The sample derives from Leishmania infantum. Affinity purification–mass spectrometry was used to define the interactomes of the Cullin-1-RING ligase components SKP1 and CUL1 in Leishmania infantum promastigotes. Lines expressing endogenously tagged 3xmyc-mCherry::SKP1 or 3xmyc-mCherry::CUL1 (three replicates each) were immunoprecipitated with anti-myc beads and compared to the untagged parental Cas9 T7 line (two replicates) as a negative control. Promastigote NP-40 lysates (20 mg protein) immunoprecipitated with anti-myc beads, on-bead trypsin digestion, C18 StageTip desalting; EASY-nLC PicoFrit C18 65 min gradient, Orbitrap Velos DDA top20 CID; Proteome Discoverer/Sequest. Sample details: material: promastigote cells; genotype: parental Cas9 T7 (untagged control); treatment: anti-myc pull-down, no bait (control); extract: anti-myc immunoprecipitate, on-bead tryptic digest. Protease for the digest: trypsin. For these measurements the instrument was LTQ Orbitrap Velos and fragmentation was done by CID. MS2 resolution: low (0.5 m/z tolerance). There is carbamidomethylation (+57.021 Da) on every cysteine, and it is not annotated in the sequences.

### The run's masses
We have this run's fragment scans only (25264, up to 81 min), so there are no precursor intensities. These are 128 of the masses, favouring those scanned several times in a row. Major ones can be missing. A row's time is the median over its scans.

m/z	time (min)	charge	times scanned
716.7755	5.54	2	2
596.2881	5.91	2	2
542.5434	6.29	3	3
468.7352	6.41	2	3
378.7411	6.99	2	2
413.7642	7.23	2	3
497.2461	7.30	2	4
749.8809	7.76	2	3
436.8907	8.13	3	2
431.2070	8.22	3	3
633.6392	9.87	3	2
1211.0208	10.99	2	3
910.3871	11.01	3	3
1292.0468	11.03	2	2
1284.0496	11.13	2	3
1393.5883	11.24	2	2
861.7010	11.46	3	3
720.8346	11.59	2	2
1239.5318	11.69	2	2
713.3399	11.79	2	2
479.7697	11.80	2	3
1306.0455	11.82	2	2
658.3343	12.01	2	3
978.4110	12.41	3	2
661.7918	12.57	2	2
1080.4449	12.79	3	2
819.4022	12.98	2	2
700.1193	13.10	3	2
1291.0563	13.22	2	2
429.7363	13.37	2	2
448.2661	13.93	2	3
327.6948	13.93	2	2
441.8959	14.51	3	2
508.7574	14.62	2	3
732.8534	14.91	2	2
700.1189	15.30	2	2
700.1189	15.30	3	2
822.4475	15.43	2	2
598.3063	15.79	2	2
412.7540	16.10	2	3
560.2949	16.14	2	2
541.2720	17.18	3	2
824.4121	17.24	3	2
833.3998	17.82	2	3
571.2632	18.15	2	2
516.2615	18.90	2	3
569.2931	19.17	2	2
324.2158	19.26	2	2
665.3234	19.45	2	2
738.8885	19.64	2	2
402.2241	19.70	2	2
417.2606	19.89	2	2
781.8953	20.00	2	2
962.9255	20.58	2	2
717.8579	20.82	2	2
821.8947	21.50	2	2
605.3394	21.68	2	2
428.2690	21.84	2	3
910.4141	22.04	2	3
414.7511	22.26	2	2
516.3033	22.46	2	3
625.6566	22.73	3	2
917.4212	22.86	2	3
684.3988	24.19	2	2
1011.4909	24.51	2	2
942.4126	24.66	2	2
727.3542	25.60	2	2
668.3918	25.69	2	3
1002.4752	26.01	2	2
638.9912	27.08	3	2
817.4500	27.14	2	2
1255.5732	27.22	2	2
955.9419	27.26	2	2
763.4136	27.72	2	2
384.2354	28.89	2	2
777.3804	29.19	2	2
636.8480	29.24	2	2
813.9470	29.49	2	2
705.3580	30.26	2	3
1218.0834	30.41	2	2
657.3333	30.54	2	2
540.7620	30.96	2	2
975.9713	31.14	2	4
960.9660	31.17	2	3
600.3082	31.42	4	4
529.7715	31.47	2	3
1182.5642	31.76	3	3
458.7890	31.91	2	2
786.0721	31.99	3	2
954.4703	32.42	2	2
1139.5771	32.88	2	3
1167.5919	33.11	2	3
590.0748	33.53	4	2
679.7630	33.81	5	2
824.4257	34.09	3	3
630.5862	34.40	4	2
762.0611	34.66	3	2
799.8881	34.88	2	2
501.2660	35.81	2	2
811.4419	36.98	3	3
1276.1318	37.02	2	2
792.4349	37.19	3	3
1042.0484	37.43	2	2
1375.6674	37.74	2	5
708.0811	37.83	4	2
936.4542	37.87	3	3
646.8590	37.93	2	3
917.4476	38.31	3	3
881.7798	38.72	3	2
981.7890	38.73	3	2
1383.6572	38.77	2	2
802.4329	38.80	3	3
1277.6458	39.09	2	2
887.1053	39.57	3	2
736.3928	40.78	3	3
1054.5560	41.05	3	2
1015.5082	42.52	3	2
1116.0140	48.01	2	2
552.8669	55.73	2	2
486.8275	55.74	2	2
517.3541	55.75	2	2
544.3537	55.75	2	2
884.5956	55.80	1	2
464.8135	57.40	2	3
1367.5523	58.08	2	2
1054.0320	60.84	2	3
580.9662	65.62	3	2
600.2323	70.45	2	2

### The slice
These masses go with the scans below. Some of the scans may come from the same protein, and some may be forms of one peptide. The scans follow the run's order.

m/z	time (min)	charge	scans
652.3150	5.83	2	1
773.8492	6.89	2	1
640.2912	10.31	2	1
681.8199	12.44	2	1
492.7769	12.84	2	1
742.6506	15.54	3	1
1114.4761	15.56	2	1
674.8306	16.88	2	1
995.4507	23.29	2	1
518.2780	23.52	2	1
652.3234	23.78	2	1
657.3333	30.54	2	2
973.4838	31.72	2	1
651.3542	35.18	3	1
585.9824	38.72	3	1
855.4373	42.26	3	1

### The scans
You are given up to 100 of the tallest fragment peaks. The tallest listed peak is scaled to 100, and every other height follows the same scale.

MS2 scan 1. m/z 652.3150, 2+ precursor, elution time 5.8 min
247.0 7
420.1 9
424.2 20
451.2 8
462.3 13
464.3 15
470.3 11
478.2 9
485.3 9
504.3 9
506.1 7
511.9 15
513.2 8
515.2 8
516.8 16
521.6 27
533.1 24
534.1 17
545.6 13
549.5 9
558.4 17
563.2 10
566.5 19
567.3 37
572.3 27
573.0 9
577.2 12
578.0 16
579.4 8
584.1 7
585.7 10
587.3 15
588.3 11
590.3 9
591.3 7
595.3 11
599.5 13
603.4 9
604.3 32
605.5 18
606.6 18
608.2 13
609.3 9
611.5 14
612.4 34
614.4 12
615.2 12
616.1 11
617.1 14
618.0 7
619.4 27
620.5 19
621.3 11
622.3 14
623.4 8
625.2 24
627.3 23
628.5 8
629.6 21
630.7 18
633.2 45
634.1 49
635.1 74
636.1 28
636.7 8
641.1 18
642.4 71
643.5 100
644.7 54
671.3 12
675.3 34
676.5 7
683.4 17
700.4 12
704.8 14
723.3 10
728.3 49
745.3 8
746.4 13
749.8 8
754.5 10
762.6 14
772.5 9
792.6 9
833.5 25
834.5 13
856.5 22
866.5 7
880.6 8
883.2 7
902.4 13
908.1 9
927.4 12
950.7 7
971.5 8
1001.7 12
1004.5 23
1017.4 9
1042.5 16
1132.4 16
Peak annotations: 643.5 parent-H2O(2+) | 567.3 y12(2+) | 675.3 y7 | 604.3 y6 | 833.5 y9 | 533.1 y5 | 1004.5 y11 | 558.4 b6 | 683.4 b8-NH3 | 462.3 y4 | 834.5 y9 13C | 746.4 y8 | 700.4 b8 | 971.5 b11 | 515.2 y5-H2O | 676.5 y7 13C
Putative peptide: AVEGNSAAAAESAR
Assignment confidence: 99%
Not ruled out: none in contention

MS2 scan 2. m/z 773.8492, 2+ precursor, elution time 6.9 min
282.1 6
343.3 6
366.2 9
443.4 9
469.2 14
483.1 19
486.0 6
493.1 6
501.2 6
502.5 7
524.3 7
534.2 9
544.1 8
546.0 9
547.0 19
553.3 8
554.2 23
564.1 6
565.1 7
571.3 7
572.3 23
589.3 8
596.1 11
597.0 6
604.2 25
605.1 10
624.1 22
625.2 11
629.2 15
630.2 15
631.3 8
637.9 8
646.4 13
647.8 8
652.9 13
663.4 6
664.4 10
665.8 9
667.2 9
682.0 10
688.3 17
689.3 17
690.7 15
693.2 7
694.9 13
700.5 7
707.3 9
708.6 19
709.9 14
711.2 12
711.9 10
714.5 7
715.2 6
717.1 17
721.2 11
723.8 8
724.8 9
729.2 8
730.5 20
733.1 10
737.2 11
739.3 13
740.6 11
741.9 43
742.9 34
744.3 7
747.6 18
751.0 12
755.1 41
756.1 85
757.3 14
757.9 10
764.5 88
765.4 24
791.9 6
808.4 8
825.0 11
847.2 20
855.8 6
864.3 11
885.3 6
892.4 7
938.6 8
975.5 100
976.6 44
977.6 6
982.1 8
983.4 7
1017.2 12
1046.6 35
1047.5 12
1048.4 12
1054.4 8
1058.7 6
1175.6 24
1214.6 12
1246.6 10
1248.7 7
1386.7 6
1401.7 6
Peak annotations: 975.5 y9 | 764.5 parent-H2O(2+) | 976.6 y9 13C | 1046.6 y10 | 1175.6 y11 | 554.2 b7-H2O | 572.3 b7 | 624.1 y12(2+) | 730.5 y15(2+) | 694.9 y14(2+) | 1214.6 b13 | 1047.5 y10 13C | 1246.6 y12 | 1054.4 b12 | 983.4 b11 | 501.2 b6
Putative peptide: SAAAAEAPADQACADK
Assignment confidence: 90%
Not ruled out: none in contention

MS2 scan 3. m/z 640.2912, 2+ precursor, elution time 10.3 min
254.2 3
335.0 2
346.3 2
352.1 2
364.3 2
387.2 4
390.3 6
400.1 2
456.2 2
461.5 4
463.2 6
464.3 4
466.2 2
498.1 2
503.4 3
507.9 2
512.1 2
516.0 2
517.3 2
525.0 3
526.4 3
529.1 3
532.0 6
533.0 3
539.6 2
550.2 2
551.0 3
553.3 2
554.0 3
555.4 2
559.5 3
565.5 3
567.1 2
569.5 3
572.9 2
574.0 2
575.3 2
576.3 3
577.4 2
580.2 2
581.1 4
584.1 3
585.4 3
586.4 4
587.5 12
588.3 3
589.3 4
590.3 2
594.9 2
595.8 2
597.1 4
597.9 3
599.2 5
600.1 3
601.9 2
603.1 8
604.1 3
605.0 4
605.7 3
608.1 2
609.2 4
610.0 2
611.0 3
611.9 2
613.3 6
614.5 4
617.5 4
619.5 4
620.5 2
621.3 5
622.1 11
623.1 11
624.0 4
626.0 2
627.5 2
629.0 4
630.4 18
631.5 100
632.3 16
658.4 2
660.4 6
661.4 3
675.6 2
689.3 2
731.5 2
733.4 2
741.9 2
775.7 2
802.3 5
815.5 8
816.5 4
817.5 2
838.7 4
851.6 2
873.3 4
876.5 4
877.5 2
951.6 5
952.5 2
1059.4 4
Peak annotations: 631.5 parent-H2O(2+) | 463.2 a4 | 390.3 y3 | 660.4 y7 | 802.3 b8-NH3 | 589.3 y6 | 873.3 b9-NH3 | 1059.4 b10-NH3 | 387.2 b3-NH3 | 876.5 y9 | 661.4 y7 13C | 877.5 y9 13C | 590.3 y6 13C
Putative peptide: QQM[Oxidation]SEAGAAWGK
Assignment confidence: 99%
Not ruled out: none in contention

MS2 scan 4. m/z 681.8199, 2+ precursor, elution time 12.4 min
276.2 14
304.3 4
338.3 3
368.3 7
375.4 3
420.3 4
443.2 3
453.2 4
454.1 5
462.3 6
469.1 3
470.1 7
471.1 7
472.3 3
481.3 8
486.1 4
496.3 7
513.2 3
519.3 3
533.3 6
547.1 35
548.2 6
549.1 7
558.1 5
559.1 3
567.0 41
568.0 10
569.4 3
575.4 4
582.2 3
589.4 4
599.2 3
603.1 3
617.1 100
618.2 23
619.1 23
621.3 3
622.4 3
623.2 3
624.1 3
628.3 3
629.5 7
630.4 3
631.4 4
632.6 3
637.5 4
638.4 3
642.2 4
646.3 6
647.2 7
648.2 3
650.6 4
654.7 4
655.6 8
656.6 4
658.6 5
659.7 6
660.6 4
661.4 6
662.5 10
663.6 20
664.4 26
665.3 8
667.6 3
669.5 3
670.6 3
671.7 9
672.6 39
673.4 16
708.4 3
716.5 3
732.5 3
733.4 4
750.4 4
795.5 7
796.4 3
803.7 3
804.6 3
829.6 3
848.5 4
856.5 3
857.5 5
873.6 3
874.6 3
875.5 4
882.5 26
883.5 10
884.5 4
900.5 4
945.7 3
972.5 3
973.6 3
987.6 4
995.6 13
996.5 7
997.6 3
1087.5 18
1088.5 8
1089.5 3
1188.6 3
Peak annotations: 567.0 y10(2+) | 672.6 parent-H2O(2+) | 882.5 y8 | 1087.5 b10 | 276.2 y2 | 995.6 y9 | 883.5 y8 13C | 481.3 b4 | 1088.5 b10 13C | 795.5 y7 | 368.3 b3 | 996.5 y9 13C | 796.4 y7 13C | 972.5 b9 | 621.3 y5 | 708.4 y6 | 1188.6 b11
Putative peptide: TEHLSSSMVDTR
Assignment confidence: 99%
Not ruled out: none in contention

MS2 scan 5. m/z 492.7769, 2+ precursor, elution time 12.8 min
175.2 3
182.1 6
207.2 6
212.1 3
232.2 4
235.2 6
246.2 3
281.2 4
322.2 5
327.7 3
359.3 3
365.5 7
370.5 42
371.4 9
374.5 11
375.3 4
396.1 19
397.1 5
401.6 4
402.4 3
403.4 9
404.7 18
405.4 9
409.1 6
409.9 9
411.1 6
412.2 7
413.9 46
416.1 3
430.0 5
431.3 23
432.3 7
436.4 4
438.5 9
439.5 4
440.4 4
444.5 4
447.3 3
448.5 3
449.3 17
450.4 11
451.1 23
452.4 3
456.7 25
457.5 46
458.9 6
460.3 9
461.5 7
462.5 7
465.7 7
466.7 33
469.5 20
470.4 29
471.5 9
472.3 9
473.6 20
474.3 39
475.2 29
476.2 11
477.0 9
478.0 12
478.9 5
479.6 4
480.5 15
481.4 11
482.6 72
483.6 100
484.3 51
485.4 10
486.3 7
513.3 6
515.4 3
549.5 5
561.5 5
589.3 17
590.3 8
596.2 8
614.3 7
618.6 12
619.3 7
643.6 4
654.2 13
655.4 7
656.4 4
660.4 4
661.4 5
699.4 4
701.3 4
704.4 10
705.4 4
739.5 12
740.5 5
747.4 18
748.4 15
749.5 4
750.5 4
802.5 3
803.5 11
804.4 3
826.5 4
Peak annotations: 483.6 parent-H2O(2+) | 413.9 y8(2+) | 370.5 y7(2+) | 449.3 y9(2+) | 739.5 y7 | 596.2 b7-H2O | 614.3 b7 | 412.2 b5-H2O | 740.5 y7 13C | 826.5 y8 | 246.2 b3 | 175.2 y1
Putative peptide: SASPSALPVR
Assignment confidence: 55%
Not ruled out: none in contention

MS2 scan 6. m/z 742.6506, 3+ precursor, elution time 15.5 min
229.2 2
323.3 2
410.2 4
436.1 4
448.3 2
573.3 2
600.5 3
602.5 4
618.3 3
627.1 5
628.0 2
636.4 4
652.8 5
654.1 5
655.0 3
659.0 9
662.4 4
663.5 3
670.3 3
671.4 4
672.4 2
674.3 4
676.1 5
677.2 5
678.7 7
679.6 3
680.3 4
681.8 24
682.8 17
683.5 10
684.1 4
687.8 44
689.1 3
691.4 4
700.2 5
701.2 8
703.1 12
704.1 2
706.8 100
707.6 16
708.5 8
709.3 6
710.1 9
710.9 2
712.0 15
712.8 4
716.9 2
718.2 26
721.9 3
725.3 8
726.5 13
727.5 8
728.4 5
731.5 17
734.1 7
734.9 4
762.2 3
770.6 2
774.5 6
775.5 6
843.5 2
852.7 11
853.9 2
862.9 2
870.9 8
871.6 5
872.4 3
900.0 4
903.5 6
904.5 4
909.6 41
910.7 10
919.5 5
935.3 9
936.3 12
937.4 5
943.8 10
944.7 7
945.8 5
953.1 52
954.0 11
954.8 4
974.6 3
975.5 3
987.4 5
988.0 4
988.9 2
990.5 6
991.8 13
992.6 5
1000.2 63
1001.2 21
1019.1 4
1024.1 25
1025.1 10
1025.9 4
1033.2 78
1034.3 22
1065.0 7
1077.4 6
Peak annotations: 852.7 b15(2+) | 935.3 y17(2+) | 774.5 y7 | 903.5 y8 | 410.2 y4 | 229.2 b2
Putative peptide: VEEEGQHITNDAENHISCSG
Assignment confidence: 90%
Not ruled out: none in contention

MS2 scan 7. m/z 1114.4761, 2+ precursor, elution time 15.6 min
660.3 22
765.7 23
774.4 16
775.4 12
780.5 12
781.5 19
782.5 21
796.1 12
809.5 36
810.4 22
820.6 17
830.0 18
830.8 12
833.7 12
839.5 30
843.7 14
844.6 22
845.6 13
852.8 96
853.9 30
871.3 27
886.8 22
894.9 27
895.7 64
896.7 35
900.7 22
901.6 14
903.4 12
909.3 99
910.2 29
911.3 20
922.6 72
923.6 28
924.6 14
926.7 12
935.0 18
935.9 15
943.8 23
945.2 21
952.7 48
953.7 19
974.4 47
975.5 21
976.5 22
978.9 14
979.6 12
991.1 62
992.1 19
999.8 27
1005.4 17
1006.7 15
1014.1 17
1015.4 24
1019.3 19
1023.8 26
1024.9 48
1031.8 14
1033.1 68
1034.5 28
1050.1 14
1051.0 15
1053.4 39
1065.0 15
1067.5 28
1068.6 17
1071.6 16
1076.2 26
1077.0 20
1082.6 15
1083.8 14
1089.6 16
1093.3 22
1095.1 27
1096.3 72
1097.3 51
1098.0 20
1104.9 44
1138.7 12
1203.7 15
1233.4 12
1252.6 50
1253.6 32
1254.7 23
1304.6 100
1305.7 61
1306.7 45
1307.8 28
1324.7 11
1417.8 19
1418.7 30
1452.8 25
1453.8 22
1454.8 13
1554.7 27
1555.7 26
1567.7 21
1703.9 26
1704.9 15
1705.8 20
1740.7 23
Peak annotations: 922.6 b8 | 1033.1 b18(2+) | 974.4 y9 | 1104.9 parent-H2O(2+) | 809.5 b7 | 1418.7 y13 | 923.6 b8 13C | 1023.8 b9 | 1740.7 y16 | 660.3 y6 | 810.4 b7 13C | 975.5 y9 13C | 1567.7 b14 | 781.5 a7 | 1089.6 y10 | 774.4 y7 | 1006.7 b9-NH3 | 1138.7 b10 | 903.4 y8 | 1324.7 b12
Putative peptide: VEEEGQHITN[Deamidated]DAENHISCSG picked at isotope +1
Assignment confidence: 75%
Not ruled out: VEEEGQ[Deamidated]HITNDAENHISCSG picked at isotope +1 [15%]

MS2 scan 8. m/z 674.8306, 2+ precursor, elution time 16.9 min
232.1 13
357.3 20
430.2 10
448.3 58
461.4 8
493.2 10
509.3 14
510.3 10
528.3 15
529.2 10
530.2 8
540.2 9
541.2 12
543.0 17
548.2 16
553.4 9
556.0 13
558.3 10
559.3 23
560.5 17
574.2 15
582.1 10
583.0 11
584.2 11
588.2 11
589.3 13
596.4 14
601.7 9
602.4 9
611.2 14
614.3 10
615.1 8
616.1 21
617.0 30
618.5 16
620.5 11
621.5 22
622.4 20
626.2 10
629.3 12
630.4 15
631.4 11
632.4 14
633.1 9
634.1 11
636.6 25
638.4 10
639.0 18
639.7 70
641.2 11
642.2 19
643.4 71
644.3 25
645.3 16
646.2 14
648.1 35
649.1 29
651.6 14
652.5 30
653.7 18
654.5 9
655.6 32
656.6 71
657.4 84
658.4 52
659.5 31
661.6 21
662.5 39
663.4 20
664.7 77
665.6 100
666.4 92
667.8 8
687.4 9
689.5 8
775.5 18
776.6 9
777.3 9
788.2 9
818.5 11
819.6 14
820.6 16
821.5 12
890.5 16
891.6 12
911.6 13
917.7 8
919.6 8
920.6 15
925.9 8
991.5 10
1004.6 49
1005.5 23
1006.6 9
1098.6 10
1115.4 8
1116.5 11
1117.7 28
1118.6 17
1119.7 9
Peak annotations: 665.6 parent-H2O(2+) | 639.7 y11(2+) | 1004.6 y9 | 662.5 y6 | 1117.7 y10 | 1005.5 y9 13C | 663.4 y6 13C | 775.5 y7 | 1118.6 y10 13C | 890.5 y8 | 548.2 y5 | 574.2 b5 | 232.1 b2 | 1098.6 b10-NH3 | 687.4 b6 | 776.6 y7 13C | 461.4 y4
Putative peptide: ACINDLNSNLSK
Assignment confidence: 99%
Not ruled out: none in contention

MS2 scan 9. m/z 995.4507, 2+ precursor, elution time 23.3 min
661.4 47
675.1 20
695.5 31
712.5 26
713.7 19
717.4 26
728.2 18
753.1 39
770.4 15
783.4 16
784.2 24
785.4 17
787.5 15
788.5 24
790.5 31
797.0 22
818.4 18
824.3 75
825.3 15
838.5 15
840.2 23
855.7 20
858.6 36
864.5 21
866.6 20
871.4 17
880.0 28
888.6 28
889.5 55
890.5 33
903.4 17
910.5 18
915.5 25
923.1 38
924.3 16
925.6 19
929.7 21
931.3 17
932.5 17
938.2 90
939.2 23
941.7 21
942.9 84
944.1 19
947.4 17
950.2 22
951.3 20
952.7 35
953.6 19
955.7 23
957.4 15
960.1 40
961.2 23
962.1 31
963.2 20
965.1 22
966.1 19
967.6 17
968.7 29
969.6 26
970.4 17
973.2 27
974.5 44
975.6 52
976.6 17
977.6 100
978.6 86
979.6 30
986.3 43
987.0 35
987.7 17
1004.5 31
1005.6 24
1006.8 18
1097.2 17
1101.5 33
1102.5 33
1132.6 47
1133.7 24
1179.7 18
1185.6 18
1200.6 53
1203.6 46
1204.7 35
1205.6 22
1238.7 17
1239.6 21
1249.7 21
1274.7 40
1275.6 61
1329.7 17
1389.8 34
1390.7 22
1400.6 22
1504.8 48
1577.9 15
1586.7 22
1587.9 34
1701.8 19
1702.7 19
Peak annotations: 938.2 y19(2+) | 824.3 y17(2+) | 889.5 y9 | 1200.6 b12 | 1504.8 y15 | 1132.6 y11 | 661.4 y7 | 1203.6 y12 | 1274.7 y13 | 753.1 y15(2+) | 858.6 b9 | 1204.7 y12 13C | 1389.8 y14 | 1101.5 b11 | 890.5 y9 13C | 1004.5 y10 | 790.5 y8 | 695.5 y14(2+) | 888.6 y18(2+) | 788.5 y16(2+) | 1005.6 y10 13C | 1133.7 y11 13C | 1400.6 b14 | 1586.7 b16 | 1390.7 y14 13C | 1701.8 b17 | 1702.7 b17 13C | 1185.6 y12-H2O | 1329.7 b13 | 787.5 b8
Putative peptide: DVEAADDAAKDVEAADDAAK
Assignment confidence: 99%
Not ruled out: none in contention

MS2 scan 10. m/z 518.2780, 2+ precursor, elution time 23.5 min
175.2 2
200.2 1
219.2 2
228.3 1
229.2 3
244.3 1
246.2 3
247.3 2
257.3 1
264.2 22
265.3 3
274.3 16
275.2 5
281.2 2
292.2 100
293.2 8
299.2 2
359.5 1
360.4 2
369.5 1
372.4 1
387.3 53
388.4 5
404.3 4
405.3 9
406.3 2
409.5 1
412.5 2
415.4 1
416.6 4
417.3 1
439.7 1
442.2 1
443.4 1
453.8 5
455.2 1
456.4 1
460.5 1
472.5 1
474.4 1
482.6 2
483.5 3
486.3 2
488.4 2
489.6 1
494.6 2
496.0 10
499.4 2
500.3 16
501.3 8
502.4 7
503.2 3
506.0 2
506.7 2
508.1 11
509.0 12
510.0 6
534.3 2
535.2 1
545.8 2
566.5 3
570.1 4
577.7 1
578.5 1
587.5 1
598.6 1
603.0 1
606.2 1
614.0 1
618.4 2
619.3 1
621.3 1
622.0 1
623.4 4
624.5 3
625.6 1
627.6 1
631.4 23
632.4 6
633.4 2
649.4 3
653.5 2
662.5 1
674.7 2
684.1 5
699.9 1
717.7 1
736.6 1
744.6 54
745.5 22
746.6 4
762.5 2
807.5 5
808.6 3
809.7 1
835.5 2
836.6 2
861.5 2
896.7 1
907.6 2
Peak annotations: 744.6 b7-H2O | 387.3 y3-H2O | 631.4 b6 | 745.5 b7-H2O 13C | 274.3 y2 | 405.3 y3 | 632.4 b6 13C | 861.5 b8 | 406.3 y3 13C
Putative peptide: ITTSVEMVR
Assignment confidence: 35%
Not ruled out: none in contention

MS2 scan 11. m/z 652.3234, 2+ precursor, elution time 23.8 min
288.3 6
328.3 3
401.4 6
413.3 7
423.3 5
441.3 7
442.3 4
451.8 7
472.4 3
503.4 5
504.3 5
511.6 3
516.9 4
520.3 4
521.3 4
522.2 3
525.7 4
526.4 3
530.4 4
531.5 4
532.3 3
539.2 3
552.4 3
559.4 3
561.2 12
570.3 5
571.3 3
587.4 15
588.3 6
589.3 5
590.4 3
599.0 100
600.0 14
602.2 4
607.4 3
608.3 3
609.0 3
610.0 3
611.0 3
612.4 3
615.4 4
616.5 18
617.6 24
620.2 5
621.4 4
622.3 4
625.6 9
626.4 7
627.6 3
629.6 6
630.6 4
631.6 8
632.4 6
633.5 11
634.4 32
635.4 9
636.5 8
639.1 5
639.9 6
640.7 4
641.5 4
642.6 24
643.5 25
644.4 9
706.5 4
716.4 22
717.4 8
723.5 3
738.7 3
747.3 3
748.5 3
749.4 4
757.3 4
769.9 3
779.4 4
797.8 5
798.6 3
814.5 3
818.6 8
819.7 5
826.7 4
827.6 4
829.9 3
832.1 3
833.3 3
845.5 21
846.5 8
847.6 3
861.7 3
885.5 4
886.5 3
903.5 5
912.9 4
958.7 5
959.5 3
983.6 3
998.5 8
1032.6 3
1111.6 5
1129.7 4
Peak annotations: 643.5 parent-H2O(2+) | 716.4 y6 | 845.5 y7 | 587.4 y5 | 998.5 b9-H2O | 846.5 y7 13C | 441.3 b4-H2O | 288.3 y2 | 401.4 y3 | 903.5 b8 | 958.7 y8 | 1111.6 b10-H2O | 885.5 b8-H2O | 1129.7 b10 | 959.5 y8 13C | 472.4 y4 | 886.5 b8-H2O 13C
Putative peptide: EDTLEEDALIR
Assignment confidence: 99%
Not ruled out: none in contention

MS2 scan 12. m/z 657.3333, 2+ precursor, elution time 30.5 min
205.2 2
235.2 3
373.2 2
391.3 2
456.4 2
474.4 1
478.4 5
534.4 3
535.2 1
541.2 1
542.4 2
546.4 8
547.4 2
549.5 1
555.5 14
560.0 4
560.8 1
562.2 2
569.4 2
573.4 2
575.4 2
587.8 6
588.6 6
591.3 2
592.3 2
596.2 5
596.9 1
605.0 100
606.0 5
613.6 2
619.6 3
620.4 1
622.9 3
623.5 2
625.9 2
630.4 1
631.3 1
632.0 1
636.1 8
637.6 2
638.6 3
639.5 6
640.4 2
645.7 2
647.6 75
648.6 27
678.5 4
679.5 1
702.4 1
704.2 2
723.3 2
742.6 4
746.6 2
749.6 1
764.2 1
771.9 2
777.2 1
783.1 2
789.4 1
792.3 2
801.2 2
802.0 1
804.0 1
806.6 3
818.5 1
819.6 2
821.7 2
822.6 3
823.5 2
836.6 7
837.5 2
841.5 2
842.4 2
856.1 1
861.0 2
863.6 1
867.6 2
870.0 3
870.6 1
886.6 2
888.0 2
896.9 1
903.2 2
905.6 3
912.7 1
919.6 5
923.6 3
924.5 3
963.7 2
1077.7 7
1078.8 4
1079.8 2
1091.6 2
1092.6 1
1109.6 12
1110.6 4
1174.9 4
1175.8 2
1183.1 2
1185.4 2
Peak annotations: 1109.6 b11 | 836.6 b8 | 478.4 y5 | 1110.6 b11 13C | 678.5 y7 | 923.6 b9 | 905.6 b9-H2O | 837.5 b8 13C | 841.5 y8 | 573.4 y6-H2O | 205.2 y2 | 1091.6 b11-H2O | 679.5 y7 13C
Putative peptide: QSSGLYSLSSVVS
Assignment confidence: 99%
Not ruled out: none in contention

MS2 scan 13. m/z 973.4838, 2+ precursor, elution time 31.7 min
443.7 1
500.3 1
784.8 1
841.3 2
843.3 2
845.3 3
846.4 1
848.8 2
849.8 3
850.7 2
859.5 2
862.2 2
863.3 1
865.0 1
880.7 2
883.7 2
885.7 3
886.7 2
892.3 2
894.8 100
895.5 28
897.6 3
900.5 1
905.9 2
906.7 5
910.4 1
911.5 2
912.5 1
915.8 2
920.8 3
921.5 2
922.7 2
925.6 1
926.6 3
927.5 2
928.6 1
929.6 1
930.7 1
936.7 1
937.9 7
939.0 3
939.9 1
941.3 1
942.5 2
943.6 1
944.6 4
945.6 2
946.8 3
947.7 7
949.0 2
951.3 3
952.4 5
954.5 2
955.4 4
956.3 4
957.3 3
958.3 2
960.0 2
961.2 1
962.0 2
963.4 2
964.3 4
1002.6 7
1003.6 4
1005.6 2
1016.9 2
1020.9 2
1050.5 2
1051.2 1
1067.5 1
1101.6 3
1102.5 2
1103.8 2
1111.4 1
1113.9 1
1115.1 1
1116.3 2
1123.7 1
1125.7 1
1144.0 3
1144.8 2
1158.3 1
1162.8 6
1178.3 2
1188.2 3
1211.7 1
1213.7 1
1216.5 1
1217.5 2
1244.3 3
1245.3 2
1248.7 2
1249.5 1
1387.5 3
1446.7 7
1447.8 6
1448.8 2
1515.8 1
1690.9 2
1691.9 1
Peak annotations: 894.8 y16(2+) | 1446.7 y13 | 1002.6 y9 | 1447.8 y13 13C | 944.6 b9 | 1003.6 y9 13C | 926.6 b9-H2O | 845.3 b8 | 1101.6 y10 | 927.5 b9-H2O 13C | 945.6 b9 13C | 1102.5 y10 13C | 846.4 b8 13C
Putative peptide: GTPPFPTFVPSEEENLGK
Assignment confidence: 90%
Not ruled out: none in contention

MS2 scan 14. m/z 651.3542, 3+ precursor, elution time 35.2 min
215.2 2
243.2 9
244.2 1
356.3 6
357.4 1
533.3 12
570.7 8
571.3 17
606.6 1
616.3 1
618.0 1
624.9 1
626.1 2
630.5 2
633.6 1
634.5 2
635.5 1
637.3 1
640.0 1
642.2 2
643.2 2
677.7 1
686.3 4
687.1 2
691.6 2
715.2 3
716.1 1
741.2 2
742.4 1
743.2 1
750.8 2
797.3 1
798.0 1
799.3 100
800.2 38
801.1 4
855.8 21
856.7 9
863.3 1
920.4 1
Peak annotations: 799.3 y15(2+) | 855.8 y16(2+) | 571.3 y5 | 243.2 b2 | 570.7 y16(3+) | 356.3 b3 | 686.3 y12(2+) | 715.2 y13(2+) | 642.2 b12(2+) | 357.4 b3 13C
Putative peptide: LEIPAGCGFHLSVVSLPR
Assignment confidence: 99%
Not ruled out: none in contention

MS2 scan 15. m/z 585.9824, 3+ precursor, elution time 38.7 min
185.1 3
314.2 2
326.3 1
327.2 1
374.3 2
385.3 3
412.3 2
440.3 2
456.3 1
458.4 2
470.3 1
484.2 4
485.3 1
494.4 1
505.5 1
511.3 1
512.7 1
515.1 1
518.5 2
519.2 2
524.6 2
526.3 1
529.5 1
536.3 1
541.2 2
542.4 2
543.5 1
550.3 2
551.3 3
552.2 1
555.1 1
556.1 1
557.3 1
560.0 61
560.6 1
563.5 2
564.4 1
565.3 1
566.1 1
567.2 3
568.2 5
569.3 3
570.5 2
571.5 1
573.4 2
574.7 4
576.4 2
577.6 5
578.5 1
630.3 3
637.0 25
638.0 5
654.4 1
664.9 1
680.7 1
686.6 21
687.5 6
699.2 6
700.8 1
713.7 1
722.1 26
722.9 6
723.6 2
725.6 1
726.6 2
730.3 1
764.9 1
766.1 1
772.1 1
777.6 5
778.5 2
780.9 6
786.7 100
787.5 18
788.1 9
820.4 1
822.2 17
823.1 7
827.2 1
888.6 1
Peak annotations: 786.7 y15(2+) | 722.1 y14(2+) | 637.0 y12(2+) | 686.6 y13(2+) | 822.2 y16(2+) | 484.2 b5 | 185.1 b2 | 314.2 b3 | 485.3 b5 13C
Putative peptide: LAEAVVDAVYAIAEHGK
Assignment confidence: 99%
Not ruled out: none in contention

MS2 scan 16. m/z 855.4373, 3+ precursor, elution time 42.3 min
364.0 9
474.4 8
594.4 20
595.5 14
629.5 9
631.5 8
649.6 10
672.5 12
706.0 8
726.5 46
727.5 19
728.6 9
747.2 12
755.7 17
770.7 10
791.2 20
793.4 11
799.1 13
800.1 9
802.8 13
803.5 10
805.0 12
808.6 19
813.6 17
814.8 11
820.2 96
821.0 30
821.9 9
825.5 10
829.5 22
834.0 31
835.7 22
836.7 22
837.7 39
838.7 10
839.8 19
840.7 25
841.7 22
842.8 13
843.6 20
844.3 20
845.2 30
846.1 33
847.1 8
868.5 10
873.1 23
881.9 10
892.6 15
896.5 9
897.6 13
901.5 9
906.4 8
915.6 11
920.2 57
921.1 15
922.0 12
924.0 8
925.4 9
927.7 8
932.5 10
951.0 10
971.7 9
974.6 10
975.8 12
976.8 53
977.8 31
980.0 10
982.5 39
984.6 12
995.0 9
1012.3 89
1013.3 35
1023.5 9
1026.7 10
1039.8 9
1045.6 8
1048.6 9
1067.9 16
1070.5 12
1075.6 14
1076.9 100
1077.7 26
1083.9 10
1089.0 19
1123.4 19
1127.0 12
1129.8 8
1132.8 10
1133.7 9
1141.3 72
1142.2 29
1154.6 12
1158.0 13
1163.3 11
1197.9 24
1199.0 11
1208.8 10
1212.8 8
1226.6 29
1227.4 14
Peak annotations: 1076.9 y19(2+) | 1012.3 y18(2+) | 1141.3 y20(2+) | 920.2 y16(2+) or b17(2+) | 976.8 y17(2+) | 726.5 y6 or b7 | 1197.9 y21(2+) | 1070.5 y9 | 984.6 b9 | 1154.6 b11 | 649.6 y11(2+) | 629.5 y5 | 706.0 y12(2+) | 1045.6 b20(2+)
Putative peptide: LGLEEALEEAVLLNSEQPPGHYR
Assignment confidence: 99%
Not ruled out: none in contention

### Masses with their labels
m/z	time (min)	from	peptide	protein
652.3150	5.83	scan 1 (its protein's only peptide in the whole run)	AVEGNSAAAAESAR	Hypothetical_protein_-_conserved (A0A6L0XXH5) (rests on one peptide)
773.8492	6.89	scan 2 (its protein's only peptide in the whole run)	SAAAAEAPADQACADK	Hypothetical_protein_-_conserved (A0A6L0XWW9) (rests on one peptide)
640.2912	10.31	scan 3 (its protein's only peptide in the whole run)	QQM[Oxidation]SEAGAAWGK	High_mobility_group_protein_homolog_tdp-1_-_putative (A0A6L0XUF1) (rests on one peptide)
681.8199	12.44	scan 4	TEHLSSSMVDTR	Putative 40S ribosomal protein S18 (A4ICP1)
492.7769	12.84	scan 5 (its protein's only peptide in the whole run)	SASPSALPVR (uncertain)	Elongation of fatty acids protein (A0A6L0WSG2), if the peptide is right (rests on one peptide)
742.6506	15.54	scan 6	VEEEGQHITNDAENHISCSG	Hypothetical_protein_-_conserved (A0A6L0XE70)
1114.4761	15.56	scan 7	VEEEGQHITN[Deamidated]DAENHISCSG picked at isotope +1 (uncertain)	Hypothetical_protein_-_conserved (A0A6L0XE70)
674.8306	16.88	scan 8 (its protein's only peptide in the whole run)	ACINDLNSNLSK	Hypothetical_protein_-__conserved (A0A6L0WLS0) (rests on one peptide)
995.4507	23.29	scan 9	DVEAADDAAKDVEAADDAAK	Hypothetical_protein_-_conserved (A0A6L0XE70)
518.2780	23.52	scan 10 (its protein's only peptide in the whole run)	ITTSVEMVR (only a guess)	DNA polymerase eta (A0A6L0XCF0), if the peptide is right (rests on one peptide)
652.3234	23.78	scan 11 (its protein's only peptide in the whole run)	EDTLEEDALIR	Hypothetical_protein_-_conserved (A0A6L0XGG7) (rests on one peptide)
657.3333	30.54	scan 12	QSSGLYSLSSVVS	-
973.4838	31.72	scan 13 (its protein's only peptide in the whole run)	GTPPFPTFVPSEEENLGK	Large ribosomal subunit protein uL3m (A0A6L0XNB9) (rests on one peptide)
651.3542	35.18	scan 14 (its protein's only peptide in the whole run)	LEIPAGCGFHLSVVSLPR	RNA_binding_protein-like_protein (A0A6L0WQR2) (rests on one peptide)
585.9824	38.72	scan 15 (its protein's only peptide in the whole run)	LAEAVVDAVYAIAEHGK	Putative chaperonin TCP20 (E9AGK2) (rests on one peptide)
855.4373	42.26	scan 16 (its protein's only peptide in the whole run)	LGLEEALEEAVLLNSEQPPGHYR	Hypothetical_protein_-_conserved (A0A6L0XPJ0) (rests on one peptide)

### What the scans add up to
- Scans 6, 7 and 9: 2 peptides of Hypothetical_protein_-_conserved (LINF_230018500, A0A6L0XE70). These scans cover residues 53-72 and 112-131 of its 131 residues.